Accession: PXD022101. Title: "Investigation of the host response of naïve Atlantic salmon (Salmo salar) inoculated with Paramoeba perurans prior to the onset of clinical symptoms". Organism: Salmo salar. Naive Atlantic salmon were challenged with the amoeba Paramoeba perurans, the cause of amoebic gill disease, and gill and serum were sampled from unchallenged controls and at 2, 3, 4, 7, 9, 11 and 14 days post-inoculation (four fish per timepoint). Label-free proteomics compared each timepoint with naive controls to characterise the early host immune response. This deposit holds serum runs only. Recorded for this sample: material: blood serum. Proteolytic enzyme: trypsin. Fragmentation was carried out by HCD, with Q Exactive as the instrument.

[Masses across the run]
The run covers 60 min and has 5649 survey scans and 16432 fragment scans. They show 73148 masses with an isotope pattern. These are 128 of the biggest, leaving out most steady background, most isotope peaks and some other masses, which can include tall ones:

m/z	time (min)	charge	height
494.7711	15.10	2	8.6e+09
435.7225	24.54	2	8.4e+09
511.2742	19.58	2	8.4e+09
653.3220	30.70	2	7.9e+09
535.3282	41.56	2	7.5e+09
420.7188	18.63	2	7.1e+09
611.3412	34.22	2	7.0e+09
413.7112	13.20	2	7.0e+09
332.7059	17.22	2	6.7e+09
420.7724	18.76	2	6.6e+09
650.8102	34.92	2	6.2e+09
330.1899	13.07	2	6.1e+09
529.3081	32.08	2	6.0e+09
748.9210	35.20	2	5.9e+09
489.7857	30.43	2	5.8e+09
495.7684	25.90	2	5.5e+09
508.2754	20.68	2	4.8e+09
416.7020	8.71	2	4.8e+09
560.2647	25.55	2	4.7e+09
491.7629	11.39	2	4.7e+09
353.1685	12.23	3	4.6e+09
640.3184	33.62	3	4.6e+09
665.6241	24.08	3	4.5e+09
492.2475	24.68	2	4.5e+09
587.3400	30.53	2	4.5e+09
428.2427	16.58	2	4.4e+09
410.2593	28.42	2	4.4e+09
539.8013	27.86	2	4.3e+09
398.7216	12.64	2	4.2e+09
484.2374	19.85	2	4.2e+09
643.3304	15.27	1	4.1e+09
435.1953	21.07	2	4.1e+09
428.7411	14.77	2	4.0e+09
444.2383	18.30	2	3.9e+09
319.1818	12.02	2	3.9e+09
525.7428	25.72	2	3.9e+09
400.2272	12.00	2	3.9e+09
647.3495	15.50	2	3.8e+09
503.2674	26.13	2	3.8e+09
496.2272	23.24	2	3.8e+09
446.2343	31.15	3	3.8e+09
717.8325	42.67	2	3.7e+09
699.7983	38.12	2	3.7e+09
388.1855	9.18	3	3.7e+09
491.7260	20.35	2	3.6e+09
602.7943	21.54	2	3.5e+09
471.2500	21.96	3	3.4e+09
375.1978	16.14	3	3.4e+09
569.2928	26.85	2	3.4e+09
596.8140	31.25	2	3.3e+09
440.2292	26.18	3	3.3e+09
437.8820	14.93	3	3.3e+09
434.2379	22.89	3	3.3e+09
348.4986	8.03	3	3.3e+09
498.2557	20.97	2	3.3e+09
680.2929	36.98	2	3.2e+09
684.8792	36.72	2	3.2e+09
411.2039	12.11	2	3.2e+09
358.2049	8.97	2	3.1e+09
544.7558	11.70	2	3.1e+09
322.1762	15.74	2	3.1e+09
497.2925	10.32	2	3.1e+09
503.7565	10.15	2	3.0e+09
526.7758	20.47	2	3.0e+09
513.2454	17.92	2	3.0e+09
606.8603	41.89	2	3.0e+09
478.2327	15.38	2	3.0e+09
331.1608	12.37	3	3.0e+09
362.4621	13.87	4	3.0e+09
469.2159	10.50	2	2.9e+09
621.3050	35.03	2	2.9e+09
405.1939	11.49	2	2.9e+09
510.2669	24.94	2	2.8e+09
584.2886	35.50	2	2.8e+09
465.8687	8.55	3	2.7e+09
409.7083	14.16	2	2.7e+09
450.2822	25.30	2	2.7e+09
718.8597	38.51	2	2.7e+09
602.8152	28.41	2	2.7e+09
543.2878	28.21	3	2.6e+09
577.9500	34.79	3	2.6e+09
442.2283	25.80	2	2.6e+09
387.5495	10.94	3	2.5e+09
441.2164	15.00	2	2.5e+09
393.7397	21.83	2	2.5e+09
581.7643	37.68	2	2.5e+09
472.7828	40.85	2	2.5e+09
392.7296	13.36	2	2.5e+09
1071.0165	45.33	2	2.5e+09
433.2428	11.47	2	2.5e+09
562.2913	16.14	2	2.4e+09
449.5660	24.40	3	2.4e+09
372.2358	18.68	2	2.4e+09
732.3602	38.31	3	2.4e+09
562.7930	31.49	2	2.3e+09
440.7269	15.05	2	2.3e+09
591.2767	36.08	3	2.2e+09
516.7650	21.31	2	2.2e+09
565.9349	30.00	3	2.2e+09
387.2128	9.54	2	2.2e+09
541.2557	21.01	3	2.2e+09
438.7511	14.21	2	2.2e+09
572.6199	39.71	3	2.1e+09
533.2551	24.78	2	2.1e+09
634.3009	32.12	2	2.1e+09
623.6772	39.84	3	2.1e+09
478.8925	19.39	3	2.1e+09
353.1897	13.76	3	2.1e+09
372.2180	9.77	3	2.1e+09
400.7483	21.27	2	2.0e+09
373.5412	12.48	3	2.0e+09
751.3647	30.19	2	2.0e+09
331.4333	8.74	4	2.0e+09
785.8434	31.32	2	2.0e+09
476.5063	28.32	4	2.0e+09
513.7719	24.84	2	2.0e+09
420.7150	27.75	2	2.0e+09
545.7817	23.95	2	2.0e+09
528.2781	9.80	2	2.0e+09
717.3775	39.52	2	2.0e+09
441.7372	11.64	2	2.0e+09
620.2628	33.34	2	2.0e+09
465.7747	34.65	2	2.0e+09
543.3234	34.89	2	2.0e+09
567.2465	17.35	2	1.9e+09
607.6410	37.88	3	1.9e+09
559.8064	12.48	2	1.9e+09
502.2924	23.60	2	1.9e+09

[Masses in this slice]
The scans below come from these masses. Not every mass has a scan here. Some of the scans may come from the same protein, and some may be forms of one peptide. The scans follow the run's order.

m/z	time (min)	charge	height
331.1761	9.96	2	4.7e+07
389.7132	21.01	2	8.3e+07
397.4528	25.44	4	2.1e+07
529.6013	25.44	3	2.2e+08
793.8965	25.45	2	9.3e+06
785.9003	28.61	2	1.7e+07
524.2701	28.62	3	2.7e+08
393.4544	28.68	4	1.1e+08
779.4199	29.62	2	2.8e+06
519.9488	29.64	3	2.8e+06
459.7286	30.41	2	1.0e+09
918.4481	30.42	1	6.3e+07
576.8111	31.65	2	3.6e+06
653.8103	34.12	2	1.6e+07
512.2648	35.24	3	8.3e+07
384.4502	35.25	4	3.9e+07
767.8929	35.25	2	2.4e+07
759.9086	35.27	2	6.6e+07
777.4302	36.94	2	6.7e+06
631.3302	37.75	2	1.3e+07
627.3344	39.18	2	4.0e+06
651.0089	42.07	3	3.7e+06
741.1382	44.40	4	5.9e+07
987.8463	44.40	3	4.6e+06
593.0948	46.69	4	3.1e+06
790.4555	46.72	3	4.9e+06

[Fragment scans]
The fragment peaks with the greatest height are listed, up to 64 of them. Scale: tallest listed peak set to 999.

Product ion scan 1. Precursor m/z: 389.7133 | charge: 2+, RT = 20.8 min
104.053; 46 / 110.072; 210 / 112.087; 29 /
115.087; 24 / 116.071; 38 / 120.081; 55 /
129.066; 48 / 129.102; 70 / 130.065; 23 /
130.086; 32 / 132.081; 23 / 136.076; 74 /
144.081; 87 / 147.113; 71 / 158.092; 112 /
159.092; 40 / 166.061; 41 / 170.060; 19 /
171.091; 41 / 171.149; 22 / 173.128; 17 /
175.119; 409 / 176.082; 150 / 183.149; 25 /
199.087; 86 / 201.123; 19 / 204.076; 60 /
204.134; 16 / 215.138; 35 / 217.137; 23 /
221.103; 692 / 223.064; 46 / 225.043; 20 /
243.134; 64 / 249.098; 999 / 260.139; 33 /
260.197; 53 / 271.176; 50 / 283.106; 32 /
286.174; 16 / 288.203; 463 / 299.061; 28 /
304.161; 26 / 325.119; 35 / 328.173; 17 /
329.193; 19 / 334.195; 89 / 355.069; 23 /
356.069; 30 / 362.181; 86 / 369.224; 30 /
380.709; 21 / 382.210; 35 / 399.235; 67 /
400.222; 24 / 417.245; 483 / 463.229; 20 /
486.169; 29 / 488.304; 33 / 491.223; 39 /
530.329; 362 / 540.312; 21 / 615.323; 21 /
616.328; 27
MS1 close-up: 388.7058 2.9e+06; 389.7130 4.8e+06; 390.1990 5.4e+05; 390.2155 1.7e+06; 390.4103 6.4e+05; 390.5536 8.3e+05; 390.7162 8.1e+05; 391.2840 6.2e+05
Matched peaks: -
Sequence: unassigned

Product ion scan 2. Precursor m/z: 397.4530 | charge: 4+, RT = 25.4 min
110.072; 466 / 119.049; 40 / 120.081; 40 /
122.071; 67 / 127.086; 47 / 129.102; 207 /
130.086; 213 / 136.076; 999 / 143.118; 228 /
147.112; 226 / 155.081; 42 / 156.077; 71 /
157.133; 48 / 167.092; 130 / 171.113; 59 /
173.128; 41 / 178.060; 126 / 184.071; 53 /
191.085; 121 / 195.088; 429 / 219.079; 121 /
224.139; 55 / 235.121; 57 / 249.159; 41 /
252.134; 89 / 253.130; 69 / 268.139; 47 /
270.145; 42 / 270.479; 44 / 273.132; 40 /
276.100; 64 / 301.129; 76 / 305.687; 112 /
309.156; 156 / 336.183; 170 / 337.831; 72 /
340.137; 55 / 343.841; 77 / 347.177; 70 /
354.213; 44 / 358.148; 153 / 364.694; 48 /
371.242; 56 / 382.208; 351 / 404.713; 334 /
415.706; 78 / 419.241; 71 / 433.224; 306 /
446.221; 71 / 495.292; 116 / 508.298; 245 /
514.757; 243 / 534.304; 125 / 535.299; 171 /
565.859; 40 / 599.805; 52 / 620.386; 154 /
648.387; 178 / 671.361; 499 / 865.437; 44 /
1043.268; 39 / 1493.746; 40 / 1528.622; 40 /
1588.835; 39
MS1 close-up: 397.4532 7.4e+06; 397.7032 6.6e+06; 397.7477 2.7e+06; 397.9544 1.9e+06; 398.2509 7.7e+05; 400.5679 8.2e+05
Matched peaks: y1 = 156.077 | y2 = 253.130 | y4 = 508.298 | y5 = 671.361 | y5++ = 336.183 | y6++ = 404.713 | y6+++ = 270.145 | y7 = 865.437 | y7++ = 433.224 | y8++ = 514.757 | y10++ = 599.805 | b2 = 219.079 | b3 = 276.100 | y2-H2O = 235.121 | b2-CH4SO = 155.081 | b5-CH4SO = 382.208 | b6-CH4SO = 495.292 | a2 = 191.085 | int. GL-CO = 143.118 | int. GH-CO = 167.092 | int. GL = 171.113 | int. GH = 195.088 | int. HY-CO = 273.132 | int. HY = 301.129 | int. YGH = 358.148 | int. YVR = 419.241 | imm H = 110.072 | imm Y = 136.076 | y6+++ 13C = 270.479
Sequence: M(+15.99)AGLGLYGHYVRPH (prob. 0.99)

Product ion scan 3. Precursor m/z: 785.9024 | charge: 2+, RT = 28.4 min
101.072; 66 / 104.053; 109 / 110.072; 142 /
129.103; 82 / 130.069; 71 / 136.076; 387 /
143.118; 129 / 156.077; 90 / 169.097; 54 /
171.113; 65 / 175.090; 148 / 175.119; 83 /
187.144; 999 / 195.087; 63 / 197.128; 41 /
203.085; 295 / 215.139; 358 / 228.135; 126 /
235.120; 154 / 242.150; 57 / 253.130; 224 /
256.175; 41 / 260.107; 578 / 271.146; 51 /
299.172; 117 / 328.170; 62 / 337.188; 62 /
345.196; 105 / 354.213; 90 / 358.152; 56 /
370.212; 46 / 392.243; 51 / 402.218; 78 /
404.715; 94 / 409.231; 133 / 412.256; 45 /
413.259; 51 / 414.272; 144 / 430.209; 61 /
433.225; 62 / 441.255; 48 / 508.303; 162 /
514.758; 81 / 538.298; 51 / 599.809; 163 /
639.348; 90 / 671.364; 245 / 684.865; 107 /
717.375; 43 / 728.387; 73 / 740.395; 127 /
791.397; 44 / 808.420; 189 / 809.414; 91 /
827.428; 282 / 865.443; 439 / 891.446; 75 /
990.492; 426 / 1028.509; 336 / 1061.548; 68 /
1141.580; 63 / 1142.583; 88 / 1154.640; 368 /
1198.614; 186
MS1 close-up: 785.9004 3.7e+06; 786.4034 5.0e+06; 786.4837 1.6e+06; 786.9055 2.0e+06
Compared with scan 2, this peptide measures about 15.99 Da lighter. Shared peaks include scan 2's y1, y2, y4, y5, y7, y7++, y8++ and y10++. Shifted by that mass: that scan's b2 to 203.085, b3 to 260.107.
Matched peaks: y1 = 156.077 | y2 = 253.130 | y3 = 409.231 | y4 = 508.303 | y5 = 671.364 | y6 = 808.420 | y7 = 865.443 | y7++ = 433.225 | y8 = 1028.509 | y8++ = 514.758 | y10 = 1198.614 | y10++ = 599.809 | y12++ = 684.865 | b2 = 203.085 | b3 = 260.107 | b5 = 430.209 | y2-H2O = 235.120 | y6-NH3 = 791.397 | a2 = 175.090 | a5 = 402.218 | int. GL-CO = 143.118 | int. GL = 171.113 | int. GH = 195.087 | int. GLG = 228.135 | int. AGL = 242.150 | int. VR = 256.175 | int. AGLG = 299.172 | int. YGH = 358.152 | imm M = 104.053 | imm H = 110.072 | imm Y = 136.076
Sequence: MAGLGLYGHYVRPH (prob. 0.99)

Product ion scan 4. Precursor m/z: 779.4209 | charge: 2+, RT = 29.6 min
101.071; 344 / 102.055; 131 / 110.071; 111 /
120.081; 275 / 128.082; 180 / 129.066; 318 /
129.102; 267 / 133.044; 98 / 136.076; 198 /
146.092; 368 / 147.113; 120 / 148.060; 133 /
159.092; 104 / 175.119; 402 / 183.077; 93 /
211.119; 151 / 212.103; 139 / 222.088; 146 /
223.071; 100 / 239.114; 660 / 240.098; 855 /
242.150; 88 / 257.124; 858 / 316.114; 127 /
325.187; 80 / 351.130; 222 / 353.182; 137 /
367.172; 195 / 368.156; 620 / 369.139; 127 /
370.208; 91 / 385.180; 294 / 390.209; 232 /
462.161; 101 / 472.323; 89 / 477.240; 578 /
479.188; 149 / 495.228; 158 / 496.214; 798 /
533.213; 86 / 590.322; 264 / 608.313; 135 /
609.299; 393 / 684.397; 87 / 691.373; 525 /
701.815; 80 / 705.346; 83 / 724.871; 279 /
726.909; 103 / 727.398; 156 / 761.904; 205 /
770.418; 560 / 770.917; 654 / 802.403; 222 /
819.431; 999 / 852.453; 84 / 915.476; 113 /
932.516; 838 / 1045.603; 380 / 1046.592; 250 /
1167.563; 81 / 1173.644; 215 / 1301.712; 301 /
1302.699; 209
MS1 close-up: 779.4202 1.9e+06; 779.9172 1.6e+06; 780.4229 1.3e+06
Matched peaks: y1 = 175.119 | y3 = 390.209 | y4 = 477.240 | y5 = 590.322 | y6 = 691.373 | y7 = 819.431 | y8 = 932.516 | y9 = 1045.603 | y10 = 1173.644 | y11 = 1301.712 | b2 = 257.124 | b3 = 385.180 | y7-NH3 = 802.403 | b2-H2O = 239.114 | b2-NH3 = 240.098 | b3-H2O = 367.172 | b3-NH3 = 368.156 | b4-H2O = 495.228 | b4-NH3 = 496.214 | b5-H2O = 608.313 | b5-NH3 = 609.299 | a1 = 101.071 | precursor-H2O++ = 770.418 | int. QL = 242.150 | int. QQL = 370.208 | precursor-H2O++ 13C = 770.917
Sequence: QQQQLIQTLSSQR (prob. 0.99)

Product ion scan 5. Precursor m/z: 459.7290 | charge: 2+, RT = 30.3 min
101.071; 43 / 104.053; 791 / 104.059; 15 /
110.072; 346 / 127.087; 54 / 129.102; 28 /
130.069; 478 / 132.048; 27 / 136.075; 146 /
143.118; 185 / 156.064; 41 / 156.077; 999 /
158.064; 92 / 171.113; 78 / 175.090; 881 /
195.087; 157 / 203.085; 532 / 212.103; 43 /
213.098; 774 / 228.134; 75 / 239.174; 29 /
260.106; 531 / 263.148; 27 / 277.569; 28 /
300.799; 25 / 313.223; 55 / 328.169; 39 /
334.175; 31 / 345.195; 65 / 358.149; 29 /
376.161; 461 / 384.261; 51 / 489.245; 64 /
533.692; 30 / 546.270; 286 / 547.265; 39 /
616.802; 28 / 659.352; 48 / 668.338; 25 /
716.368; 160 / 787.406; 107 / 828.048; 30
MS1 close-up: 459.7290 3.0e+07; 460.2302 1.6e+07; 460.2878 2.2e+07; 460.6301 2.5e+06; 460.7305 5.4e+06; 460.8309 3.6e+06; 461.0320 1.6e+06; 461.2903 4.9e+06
Compared with scan 3, the neutral mass is about 652.35 Da lighter. The peaks in common include that scan's b2, b3 and y1. Moved by the same mass: that scan's y7 to 213.098 (y2 here), y8 to 376.161 (y3 here), y10 to 546.270 (y5 here).
Matched peaks: y1 = 156.077 | y2 = 213.098 | y3 = 376.161 | y4 = 489.245 | y5 = 546.270 | y6 = 659.352 | y7 = 716.368 | y8 = 787.406 | b2 = 203.085 | b3 = 260.106 | y2-H2O = 195.087 | y3-H2O = 358.149 | a2 = 175.090 | int. GL-CO = 143.118 | int. GL = 171.113 | int. GLG = 228.134 | int. GLY = 334.175 | imm M = 104.053 | imm H = 110.072 | imm Y = 136.075
Sequence: MAGLGLYGH (prob. 0.99)

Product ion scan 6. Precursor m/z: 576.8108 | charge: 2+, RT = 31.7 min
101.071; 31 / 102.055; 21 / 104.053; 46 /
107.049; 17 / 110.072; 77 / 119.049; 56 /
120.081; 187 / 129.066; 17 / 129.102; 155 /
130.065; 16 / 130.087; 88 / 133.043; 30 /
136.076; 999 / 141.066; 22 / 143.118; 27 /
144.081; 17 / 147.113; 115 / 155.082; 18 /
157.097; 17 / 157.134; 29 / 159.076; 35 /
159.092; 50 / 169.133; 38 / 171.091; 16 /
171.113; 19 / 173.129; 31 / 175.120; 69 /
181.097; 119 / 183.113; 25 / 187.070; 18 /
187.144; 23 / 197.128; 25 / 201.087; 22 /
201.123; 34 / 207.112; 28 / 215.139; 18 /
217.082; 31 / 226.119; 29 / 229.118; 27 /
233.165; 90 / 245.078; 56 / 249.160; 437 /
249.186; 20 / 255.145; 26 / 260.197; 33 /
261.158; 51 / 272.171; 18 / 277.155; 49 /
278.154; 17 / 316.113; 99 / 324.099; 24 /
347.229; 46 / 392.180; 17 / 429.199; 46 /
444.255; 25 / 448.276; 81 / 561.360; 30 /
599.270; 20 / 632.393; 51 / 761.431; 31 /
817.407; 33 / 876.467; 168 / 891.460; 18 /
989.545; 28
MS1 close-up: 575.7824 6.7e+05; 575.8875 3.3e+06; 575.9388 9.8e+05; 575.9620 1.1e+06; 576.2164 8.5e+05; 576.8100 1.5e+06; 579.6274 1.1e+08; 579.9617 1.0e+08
Matched peaks: y1 = 147.113 | y2 = 260.197 | y3 = 347.229 | y4 = 448.276 | y5 = 561.360 | y6 = 632.393 | y8 = 876.467 | y9 = 989.545 | b2 = 277.155 | b3 = 392.180 | y1-H2O = 129.102 | y1-NH3 = 130.087 | a2 = 249.160 | int. SI-CO = 173.129 | int. SI-H2O = 183.113 | int. IT-CO = 187.144 | int. IT-H2O = 197.128 | int. EA = 201.087 | int. SI = 201.123 | int. IT = 215.139 | int. DE-CO = 217.082 | int. LD = 229.118 | int. DE = 245.078 | int. DEA = 316.113 | int. LDEA = 429.199 | imm E = 102.055 | imm Y = 136.076
Sequence: YLDEAITSIK (prob. 0.99)

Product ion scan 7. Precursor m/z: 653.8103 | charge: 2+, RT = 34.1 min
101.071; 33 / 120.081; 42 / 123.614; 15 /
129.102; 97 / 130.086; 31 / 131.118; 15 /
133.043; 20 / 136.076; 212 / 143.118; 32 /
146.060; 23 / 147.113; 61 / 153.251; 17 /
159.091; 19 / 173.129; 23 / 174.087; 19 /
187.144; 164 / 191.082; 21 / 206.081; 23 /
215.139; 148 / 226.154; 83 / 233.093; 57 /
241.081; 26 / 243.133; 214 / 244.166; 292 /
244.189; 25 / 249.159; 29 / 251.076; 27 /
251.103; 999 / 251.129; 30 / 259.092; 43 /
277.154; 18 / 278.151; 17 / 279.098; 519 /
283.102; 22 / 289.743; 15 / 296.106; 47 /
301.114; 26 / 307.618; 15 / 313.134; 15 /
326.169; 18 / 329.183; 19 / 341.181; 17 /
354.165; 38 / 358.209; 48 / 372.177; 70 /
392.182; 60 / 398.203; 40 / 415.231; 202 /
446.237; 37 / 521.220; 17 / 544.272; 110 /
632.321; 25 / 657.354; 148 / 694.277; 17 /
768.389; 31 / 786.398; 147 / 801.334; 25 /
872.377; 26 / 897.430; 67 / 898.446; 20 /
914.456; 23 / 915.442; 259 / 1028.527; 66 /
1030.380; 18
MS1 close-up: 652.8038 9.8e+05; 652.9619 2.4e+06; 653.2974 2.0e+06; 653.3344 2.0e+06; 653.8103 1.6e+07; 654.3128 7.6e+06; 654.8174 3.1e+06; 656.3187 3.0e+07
Matched peaks: y1 = 147.113 | y2 = 244.166 | y3 = 358.209 | y4 = 415.231 | y5 = 544.272 | y6 = 657.354 | y6++ = 329.183 | y7 = 786.398 | y8 = 915.442 | y9 = 1028.527 | b2 = 279.098 | b3 = 392.182 | b4 = 521.220 | y1-H2O = 129.102 | y1-NH3 = 130.086 | y2-H2O = 226.154 | y3-NH3 = 341.181 | y4-NH3 = 398.203 | y7-H2O = 768.389 | y8-H2O = 897.430 | a2 = 251.103 | int. IE-CO = 215.139 | int. EE-H2O = 241.081 | int. IE = 243.133 | int. YI-CO = 249.159 | int. EE = 259.092 | int. YI = 277.154 | int. Q(+0.98)GN = 301.114 | int. IEE-H2O = 354.165 | int. IEE = 372.177 | imm Y = 136.076
Sequence: DYIEELQ(+0.98)GNPK (prob. 0.99)

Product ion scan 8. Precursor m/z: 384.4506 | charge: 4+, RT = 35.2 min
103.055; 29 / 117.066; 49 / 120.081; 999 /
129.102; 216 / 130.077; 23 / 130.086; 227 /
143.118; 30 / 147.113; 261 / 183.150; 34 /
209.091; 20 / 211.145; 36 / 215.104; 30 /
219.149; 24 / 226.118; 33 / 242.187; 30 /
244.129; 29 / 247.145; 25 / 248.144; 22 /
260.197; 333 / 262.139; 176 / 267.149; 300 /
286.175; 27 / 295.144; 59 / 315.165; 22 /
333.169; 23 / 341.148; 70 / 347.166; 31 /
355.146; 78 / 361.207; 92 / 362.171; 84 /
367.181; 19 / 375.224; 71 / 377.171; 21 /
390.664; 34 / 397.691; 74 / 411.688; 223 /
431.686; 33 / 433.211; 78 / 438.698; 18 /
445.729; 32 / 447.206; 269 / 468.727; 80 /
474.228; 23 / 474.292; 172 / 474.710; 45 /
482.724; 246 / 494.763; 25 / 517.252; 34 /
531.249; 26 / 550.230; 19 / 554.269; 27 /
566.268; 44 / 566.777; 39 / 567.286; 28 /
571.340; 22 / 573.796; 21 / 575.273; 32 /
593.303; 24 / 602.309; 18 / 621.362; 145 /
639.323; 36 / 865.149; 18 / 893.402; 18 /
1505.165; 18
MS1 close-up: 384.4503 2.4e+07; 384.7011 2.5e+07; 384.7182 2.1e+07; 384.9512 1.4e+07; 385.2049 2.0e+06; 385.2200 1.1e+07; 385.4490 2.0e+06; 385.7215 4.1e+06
Matched peaks: y1 = 147.113 | y2 = 262.139 | y3 = 361.207 | y4 = 474.292 | y5 = 571.340 | y5++ = 286.175 | y10++ = 554.269 | y12++ = 639.323 | b4 = 315.165 | b9 = 893.402 | y1-H2O = 129.102 | y1-NH3 = 130.086 | y2-H2O = 244.129 | a2 = 143.118
Sequence: IGSGLVQEAAPLVDK with a calcium ion in place of two protons (+37.947 Da) (unlocalised) (prob. 0.90)

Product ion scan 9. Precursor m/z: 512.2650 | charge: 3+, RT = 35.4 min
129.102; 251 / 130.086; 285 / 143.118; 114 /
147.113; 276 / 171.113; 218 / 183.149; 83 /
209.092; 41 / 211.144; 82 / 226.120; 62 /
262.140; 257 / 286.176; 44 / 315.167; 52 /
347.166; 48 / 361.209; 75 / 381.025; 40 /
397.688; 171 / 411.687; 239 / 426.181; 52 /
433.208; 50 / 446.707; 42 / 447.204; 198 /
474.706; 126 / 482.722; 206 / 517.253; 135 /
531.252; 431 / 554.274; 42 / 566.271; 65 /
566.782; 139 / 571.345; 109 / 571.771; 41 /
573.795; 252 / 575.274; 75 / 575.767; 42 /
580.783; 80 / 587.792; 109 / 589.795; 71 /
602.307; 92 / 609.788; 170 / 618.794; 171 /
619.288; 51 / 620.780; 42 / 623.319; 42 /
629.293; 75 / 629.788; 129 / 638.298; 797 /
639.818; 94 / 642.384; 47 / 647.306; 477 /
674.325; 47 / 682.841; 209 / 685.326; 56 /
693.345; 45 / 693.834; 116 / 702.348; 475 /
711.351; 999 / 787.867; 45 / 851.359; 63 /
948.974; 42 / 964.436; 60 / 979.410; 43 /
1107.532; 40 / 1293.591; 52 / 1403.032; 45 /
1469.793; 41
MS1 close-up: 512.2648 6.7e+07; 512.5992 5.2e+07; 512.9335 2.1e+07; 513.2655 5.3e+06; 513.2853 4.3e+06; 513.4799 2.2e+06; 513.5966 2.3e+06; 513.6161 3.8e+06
The same neutral mass as scan 8, at another charge and at about the same time. The peaks in common include that scan's b4, y1, y2, y3, y5, y5++ and y10++.
Matched peaks: y1 = 147.113 | y2 = 262.140 | y3 = 361.209 | y5 = 571.345 | y5++ = 286.176 | y6 = 642.384 | y10 = 1107.532 | y10++ = 554.274 | y13++ = 682.841 | y14++ = 711.351 | b2 = 171.113 | b4 = 315.167 | b10 = 964.436 | y1-H2O = 129.102 | y1-NH3 = 130.086 | y11-NH3++ = 602.307 | y13-NH3++ = 674.325 | y14-H2O++ = 702.348 | a2 = 143.118
Sequence: IGSGLVQEAAPLVDK plus a calcium ion in place of two protons (+37.947 Da), site not determined (prob. 0.90)

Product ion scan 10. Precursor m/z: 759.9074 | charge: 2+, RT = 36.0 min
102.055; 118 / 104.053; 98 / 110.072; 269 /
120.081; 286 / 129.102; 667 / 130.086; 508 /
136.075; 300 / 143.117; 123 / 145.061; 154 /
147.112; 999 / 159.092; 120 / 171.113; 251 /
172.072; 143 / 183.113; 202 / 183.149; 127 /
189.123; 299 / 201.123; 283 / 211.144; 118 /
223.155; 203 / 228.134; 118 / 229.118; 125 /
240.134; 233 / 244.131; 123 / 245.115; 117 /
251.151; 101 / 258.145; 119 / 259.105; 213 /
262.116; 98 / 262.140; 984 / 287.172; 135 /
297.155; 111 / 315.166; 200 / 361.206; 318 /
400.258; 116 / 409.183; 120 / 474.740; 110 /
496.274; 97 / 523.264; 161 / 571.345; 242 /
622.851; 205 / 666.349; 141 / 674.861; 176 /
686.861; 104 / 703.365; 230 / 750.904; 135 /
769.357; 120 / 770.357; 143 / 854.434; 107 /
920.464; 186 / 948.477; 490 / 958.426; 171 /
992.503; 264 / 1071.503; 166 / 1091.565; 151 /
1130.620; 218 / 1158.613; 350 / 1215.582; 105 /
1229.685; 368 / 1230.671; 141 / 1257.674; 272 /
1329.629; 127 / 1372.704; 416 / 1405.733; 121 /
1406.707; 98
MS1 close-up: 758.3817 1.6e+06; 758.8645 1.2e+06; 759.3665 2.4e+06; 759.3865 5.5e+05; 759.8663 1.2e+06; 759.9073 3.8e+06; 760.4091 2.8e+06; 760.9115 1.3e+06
Against scan 9, this peptide measures about 15.97 Da lighter. Shared peaks include scan 9's b2, b4, y1, y2, y3 and y5. Shifted by that mass, divided by the ion's charge: that scan's b10 to 948.477, y10 to 1091.565, y13++ to 674.861, y14++ to 703.365.
Matched peaks: y1 = 147.112 | y2 = 262.140 | y3 = 361.206 | y5 = 571.345 | y9 = 992.503 | y10 = 1091.565 | y13++ = 674.861 | y14 = 1405.733 | y14++ = 703.365 | b2 = 171.113 | b3 = 258.145 | b4 = 315.166 | b10 = 948.477 | b12 = 1158.613 | b13 = 1257.674 | b14 = 1372.704 | y1-H2O = 129.102 | y1-NH3 = 130.086 | y2-H2O = 244.131 | y2-NH3 = 245.115 | y13-NH3++ = 666.349 | b3-H2O = 240.134 | b4-H2O = 297.155 | a2 = 143.117 | a4 = 287.172 | a12 = 1130.620 | a13 = 1229.685 | precursor-H2O++ = 750.904 | int. GS = 145.061 | int. PL-CO = 183.149 | int. PL = 211.144 | int. VQ = 228.134
Sequence: IGSGLVQEAAPLVDK and a sodium ion in place of a proton (+21.982 Da), position not fixed by the fragments (prob. 0.90)

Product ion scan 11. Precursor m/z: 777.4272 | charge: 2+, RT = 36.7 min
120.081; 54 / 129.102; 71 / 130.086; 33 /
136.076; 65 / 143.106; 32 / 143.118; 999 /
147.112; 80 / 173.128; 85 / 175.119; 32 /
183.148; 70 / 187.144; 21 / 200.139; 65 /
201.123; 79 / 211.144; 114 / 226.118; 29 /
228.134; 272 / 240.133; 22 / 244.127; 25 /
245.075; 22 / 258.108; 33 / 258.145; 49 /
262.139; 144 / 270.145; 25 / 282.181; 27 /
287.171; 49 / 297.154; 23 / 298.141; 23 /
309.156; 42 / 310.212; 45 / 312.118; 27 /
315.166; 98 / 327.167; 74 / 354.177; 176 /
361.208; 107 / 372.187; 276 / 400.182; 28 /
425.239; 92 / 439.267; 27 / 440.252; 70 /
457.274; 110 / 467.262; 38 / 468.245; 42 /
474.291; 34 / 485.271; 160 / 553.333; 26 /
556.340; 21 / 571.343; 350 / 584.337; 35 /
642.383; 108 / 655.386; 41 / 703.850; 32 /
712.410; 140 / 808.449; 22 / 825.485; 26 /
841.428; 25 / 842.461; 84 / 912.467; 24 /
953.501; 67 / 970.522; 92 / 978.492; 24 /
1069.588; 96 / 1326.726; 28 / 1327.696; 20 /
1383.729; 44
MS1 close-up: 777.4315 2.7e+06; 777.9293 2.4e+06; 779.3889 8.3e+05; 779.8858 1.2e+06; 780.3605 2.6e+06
Relative to scan 8, this peptide measures about 19.07 Da heavier. Recurring here: scan 8's y1, y2, y3, y4 and y5. Shifted by that mass: scan 8's b9 to 912.467.
Matched peaks: y1 = 147.112 | y2 = 262.139 | y3 = 361.208 | y4 = 474.291 | y5 = 571.343 | y6 = 642.383 | y8 = 842.461 | y9 = 970.522 | y10 = 1069.588 | y13 = 1326.726 | b2 = 228.134 | b3 = 315.166 | b4 = 372.187 | b5 = 485.271 | b6 = 584.337 | b9 = 912.467 | y1-H2O = 129.102 | y1-NH3 = 130.086 | y2-H2O = 244.127 | y5-H2O = 553.333 | y9-NH3 = 953.501 | b3-H2O = 297.154 | b4-H2O = 354.177 | b5-H2O = 467.262 | a1 = 143.118 | a2 = 200.139 | a3 = 287.171 | a5 = 457.274 | a6 = 556.340 | int. PL-CO = 183.148 | int. PL = 211.144 | int. AAP = 240.133 | int. QE = 258.108 | int. SGL = 258.145 | int. APL = 282.181 | int. PLV = 310.212 | int. QEAA = 400.182 | int. PLVD = 425.239
Sequence: (+57.02)-IGSGLVQEAAPLVDK (prob. 0.70)

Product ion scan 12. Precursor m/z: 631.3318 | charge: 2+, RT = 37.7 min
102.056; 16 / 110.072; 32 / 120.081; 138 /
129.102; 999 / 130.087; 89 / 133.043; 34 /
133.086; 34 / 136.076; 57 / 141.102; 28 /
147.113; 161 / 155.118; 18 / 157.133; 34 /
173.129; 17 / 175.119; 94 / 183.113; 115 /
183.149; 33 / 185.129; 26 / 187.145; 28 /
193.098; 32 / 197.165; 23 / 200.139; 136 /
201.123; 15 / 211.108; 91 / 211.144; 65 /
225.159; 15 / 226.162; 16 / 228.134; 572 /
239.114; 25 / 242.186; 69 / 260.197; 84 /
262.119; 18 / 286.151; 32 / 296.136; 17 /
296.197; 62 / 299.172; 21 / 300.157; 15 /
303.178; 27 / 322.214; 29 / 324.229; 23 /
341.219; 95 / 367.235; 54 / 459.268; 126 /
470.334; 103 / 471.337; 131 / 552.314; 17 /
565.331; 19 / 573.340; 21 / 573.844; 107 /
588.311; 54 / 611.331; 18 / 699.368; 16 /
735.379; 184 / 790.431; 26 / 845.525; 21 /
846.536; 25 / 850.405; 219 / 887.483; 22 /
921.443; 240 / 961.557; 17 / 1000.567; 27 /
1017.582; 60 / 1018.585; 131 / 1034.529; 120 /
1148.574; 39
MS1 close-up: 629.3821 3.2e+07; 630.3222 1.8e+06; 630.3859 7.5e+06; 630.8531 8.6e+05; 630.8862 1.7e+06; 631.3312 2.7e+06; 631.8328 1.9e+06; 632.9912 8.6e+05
Matched peaks: y1 = 175.119 | y2 = 303.178 | y4 = 459.268 | y5 = 588.311 | y6 = 735.379 | y7 = 850.405 | y8 = 921.443 | y9 = 1034.529 | y10 = 1148.574 | b2 = 228.134 | b3 = 341.219 | y2-NH3 = 286.151 | b2-NH3 = 211.108 | a2 = 200.139 | int. LA-CO = 157.133 | int. LA = 185.129 | int. NLA = 299.172 | int. LAD = 300.157 | imm E = 102.056 | imm F = 120.081
Sequence: INLADFEGVQR (prob. 0.99)

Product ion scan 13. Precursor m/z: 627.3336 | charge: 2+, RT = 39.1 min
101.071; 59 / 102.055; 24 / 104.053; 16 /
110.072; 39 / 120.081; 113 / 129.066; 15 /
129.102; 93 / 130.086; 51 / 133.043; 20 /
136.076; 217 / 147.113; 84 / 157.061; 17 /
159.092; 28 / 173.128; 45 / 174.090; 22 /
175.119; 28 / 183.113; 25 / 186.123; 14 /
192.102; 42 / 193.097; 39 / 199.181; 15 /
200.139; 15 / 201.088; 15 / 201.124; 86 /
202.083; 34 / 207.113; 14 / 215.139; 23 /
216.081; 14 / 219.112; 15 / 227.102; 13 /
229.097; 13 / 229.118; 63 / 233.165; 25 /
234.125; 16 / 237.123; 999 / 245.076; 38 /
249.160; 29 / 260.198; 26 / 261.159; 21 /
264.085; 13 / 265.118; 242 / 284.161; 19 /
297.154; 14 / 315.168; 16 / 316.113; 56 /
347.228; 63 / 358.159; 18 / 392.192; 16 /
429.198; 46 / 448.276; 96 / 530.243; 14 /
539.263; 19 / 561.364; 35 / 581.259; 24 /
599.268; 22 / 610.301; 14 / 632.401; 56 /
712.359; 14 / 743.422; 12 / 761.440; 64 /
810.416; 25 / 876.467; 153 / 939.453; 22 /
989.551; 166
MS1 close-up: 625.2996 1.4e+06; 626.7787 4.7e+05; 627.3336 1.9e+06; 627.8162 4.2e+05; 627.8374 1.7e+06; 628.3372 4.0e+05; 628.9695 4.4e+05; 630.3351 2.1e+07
Relative to scan 6, this peptide measures about 101.05 Da heavier. The peaks in common include that scan's y1, y2, y3, y4, y5, y6, y8 and y9.
Matched peaks: y1 = 147.113 | y2 = 260.198 | y3 = 347.228 | y4 = 448.276 | y5 = 561.364 | y6 = 632.401 | y7 = 761.440 | y8 = 876.467 | y9 = 989.551 | b2 = 265.118 | y1-H2O = 129.102 | y1-NH3 = 130.086 | a2 = 237.123 | int. SI-CO = 173.128 | int. SI-H2O = 183.113 | int. EA = 201.088 | int. SI = 201.124 | int. IT = 215.139 | int. LD = 229.118 | int. DE = 245.076 | int. DEA = 316.113 | int. LDE = 358.159 | int. LDEA = 429.198 | imm E = 102.055 | imm Y = 136.076
Sequence: TYLDEAITSIK (prob. 0.99)

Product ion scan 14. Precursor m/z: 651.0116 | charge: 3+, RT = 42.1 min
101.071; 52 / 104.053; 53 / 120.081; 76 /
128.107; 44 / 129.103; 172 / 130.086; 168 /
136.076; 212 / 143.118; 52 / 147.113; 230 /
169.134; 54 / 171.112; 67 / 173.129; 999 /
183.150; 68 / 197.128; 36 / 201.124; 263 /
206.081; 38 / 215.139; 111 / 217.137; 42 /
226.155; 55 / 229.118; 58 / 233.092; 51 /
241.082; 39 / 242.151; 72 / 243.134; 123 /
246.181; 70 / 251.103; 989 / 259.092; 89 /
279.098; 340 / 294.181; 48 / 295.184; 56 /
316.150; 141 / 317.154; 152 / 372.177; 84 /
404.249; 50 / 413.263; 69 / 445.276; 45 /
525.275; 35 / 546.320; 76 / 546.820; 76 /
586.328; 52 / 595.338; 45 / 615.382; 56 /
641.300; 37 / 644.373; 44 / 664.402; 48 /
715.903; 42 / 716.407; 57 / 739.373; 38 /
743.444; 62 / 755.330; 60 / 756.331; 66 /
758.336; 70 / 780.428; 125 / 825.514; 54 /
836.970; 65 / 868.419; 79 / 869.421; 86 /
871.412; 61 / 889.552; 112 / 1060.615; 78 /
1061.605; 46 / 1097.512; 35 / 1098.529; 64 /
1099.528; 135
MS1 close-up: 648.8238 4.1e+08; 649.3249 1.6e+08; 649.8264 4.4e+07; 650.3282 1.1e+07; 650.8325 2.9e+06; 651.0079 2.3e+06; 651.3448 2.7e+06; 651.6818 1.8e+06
Matched peaks: y1 = 147.113 | y2 = 246.181 | y4 = 404.249 | y6 = 664.402 | y8 = 889.552 | y8++ = 445.276 | y10 = 1060.615 | y13++ = 715.903 | y14++ = 780.428 | y15++ = 836.970 | b2 = 279.098 | y1-H2O = 129.103 | y1-NH3 = 130.086 | y11-NH3++ = 586.328 | a2 = 251.103 | int. IEE = 372.177 | int. PKFLSA = 644.373 | imm Q = 101.071 | imm F = 120.081 | imm Y = 136.076 | y13++ 13C = 716.407
Sequence: DYIEELQGNPKFLSAVK (prob. 0.99)

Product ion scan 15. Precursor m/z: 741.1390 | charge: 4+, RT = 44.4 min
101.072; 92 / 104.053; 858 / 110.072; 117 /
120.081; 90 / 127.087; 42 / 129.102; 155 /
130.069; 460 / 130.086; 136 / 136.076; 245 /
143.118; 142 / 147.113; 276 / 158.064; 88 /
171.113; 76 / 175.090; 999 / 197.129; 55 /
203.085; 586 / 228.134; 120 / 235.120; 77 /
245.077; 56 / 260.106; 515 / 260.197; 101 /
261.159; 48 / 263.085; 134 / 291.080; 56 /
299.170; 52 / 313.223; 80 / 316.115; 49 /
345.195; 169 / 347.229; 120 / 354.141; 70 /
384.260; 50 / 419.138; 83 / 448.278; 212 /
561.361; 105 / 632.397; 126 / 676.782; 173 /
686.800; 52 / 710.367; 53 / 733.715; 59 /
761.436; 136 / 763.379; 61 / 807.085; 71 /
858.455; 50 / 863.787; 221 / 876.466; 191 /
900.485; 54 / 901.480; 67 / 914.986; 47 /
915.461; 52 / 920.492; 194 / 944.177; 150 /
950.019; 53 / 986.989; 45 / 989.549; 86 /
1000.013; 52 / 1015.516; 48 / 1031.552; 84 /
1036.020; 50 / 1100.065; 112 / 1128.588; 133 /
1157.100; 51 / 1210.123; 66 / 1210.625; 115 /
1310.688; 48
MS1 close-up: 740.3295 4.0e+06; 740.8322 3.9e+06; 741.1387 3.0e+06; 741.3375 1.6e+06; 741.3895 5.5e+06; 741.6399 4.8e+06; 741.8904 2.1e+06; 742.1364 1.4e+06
Relative to scan 3, the neutral mass is about 1390.74 Da heavier. The peaks in common include that scan's b2 and b3. Moved by the same mass, divided by the ion's charge: scan 3's y7++ to 1128.588 (y20++ here), y8++ to 1210.123 (y21++ here).
Matched peaks: y1 = 147.113 | y2 = 260.197 | y3 = 347.229 | y4 = 448.278 | y5 = 561.361 | y6 = 632.397 | y7 = 761.436 | y8 = 876.466 | y9 = 989.549 | y12 = 1310.688 | y16++ = 900.485 | y17++ = 950.019 | y18++ = 1031.552 | y20++ = 1128.588 | y21++ = 1210.123 | y21+++ = 807.085 | y23+++ = 863.787 | y24+++ = 901.480 | y25+++ = 920.492 | b2 = 203.085 | b3 = 260.106 | b8 = 763.379 | b18++ = 986.989 | y1-H2O = 129.102 | y1-NH3 = 130.086 | y8-H2O = 858.455 | a2 = 175.090 | int. GL-CO = 143.118 | int. GL = 171.113 | int. GLG = 228.134 | int. PH = 235.120 | int. DE = 245.077 | int. AGLG = 299.170 | int. DEA = 316.115 | imm M = 104.053 | imm H = 110.072 | imm Y = 136.076 | y21++ 13C = 1210.625
Sequence: MAGLGLYGHYVRPHVGTYLDEAITSIK (prob. 0.99)

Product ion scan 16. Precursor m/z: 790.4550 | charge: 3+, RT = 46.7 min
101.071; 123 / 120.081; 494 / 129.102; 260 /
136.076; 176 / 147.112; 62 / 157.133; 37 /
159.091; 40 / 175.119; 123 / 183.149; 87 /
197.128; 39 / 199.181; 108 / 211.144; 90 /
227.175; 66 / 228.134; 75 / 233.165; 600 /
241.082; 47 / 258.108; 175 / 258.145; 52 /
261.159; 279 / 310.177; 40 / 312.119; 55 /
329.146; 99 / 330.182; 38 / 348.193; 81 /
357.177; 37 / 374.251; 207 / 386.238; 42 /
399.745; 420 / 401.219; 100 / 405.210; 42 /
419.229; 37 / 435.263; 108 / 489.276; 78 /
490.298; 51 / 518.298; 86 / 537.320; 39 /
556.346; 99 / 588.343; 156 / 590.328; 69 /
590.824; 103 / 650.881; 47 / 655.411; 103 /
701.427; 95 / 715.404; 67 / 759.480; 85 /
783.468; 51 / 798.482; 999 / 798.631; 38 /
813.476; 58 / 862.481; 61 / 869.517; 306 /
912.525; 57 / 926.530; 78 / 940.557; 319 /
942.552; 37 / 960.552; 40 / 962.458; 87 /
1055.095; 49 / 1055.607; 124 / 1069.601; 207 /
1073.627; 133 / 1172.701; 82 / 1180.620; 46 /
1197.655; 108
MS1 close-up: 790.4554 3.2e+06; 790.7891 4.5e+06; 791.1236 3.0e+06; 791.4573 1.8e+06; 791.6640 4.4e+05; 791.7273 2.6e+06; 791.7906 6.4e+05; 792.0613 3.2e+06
Matched peaks: y1 = 175.119 | y3 = 374.251 | y4 = 489.276 | y5 = 588.343 | y6 = 701.427 | y7 = 798.482 | y7++ = 399.745 | y8 = 869.517 | y8++ = 435.263 | y9 = 940.557 | y10 = 1069.601 | y11 = 1197.655 | y17++ = 862.481 | y18++ = 926.530 | y21++ = 1055.095 | b2 = 261.159 | b3 = 348.193 | b4 = 419.229 | b5 = 518.298 | b7 = 759.480 | b10 = 960.552 | b11 = 1073.627 | b11++ = 537.320 | b12 = 1172.701 | b13++ = 650.881 | b14++ = 715.404 | y11-NH3 = 1180.620 | y11-H2O++ = 590.328 | y11-NH3++ = 590.824 | b3-H2O = 330.182 | b4-H2O = 401.219 | b10-H2O = 942.552 | b11-H2O = 1055.607 | a2 = 233.165 | a5 = 490.298 | int. PL-CO = 183.149 | int. PL = 211.144 | int. VQ = 228.134 | int. QE = 258.108 | int. SAV = 258.145 | int. QEA = 329.146 | int. VQE = 357.177 | int. SAVK = 386.238 | imm Q = 101.071 | imm F = 120.081
Sequence: FLSAVKIGSGLVQEAAPLVDKAR (prob. 0.99)

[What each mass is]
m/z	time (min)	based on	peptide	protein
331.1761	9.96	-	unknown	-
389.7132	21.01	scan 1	unknown	-
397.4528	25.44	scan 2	M(+15.99)AGLGLYGHYVRPH	Apolipoprotein A-II (A0A1S3RYP1)
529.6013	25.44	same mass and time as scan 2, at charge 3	M(+15.99)AGLGLYGHYVRPH	Apolipoprotein A-II (A0A1S3RYP1)
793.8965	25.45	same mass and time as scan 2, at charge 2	M(+15.99)AGLGLYGHYVRPH	Apolipoprotein A-II (A0A1S3RYP1)
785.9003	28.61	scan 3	MAGLGLYGHYVRPH	Apolipoprotein A-II (A0A1S3RYP1)
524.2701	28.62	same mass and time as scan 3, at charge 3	MAGLGLYGHYVRPH	Apolipoprotein A-II (A0A1S3RYP1)
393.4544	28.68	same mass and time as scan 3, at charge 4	MAGLGLYGHYVRPH	Apolipoprotein A-II (A0A1S3RYP1)
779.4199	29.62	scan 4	QQQQLIQTLSSQR	fgl1
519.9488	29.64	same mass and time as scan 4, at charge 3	QQQQLIQTLSSQR	fgl1
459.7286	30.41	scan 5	MAGLGLYGH	Apolipoprotein A-II (A0A1S3RYP1)
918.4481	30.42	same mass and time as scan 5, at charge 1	MAGLGLYGH	Apolipoprotein A-II (A0A1S3RYP1)
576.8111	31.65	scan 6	YLDEAITSIK	Apolipoprotein A-II (A0A1S3RYP1)
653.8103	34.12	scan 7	DYIEELQ(+0.98)GNPK	Apolipoprotein A-II (A0A1S3RYP1)
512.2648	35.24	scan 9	IGSGLVQEAAPLVDK with a calcium ion in place of two protons (+37.947 Da); the site is not settled	Apolipoprotein A-II (A0A1S3RYP1)
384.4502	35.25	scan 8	IGSGLVQEAAPLVDK plus a calcium ion in place of two protons (+37.947 Da), site not determined	Apolipoprotein A-II (A0A1S3RYP1)
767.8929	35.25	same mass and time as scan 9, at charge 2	IGSGLVQEAAPLVDK and a calcium ion in place of two protons (+37.947 Da), position not fixed by the fragments	Apolipoprotein A-II (A0A1S3RYP1)
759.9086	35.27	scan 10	IGSGLVQEAAPLVDK with a sodium ion in place of a proton (+21.982 Da); the site is not settled	Apolipoprotein A-II (A0A1S3RYP1)
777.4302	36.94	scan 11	(+57.02)-IGSGLVQEAAPLVDK (uncertain)	Apolipoprotein A-II (A0A1S3RYP1), if the peptide is right
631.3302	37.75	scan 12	INLADFEGVQR	fgl1
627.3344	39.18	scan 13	TYLDEAITSIK	Apolipoprotein A-II (A0A1S3RYP1)
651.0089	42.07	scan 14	DYIEELQGNPKFLSAVK	Apolipoprotein A-II (A0A1S3RYP1)
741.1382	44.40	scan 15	MAGLGLYGHYVRPHVGTYLDEAITSIK	Apolipoprotein A-II (A0A1S3RYP1)
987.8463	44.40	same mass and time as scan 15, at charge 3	MAGLGLYGHYVRPHVGTYLDEAITSIK	Apolipoprotein A-II (A0A1S3RYP1)
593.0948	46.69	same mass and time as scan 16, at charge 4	FLSAVKIGSGLVQEAAPLVDKAR	Apolipoprotein A-II (A0A1S3RYP1)
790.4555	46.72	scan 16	FLSAVKIGSGLVQEAAPLVDKAR	Apolipoprotein A-II (A0A1S3RYP1)

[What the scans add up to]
- Scans 2, 3, 5, 6, 7, 8, 9, 10, 13, 14, 15 and 16: 9 peptides of Apolipoprotein A-II (LOC106605687, A0A1S3RYP1). These scans cover residues 114-174 of its 185 residues. Scan 11 may belong here too.
- Scans 4 and 12: 2 peptides of Fibrinogen-like protein 1 (fgl1, A0A1S3SVF8). These scans cover residues 46-58 and 171-181 of its 309 residues.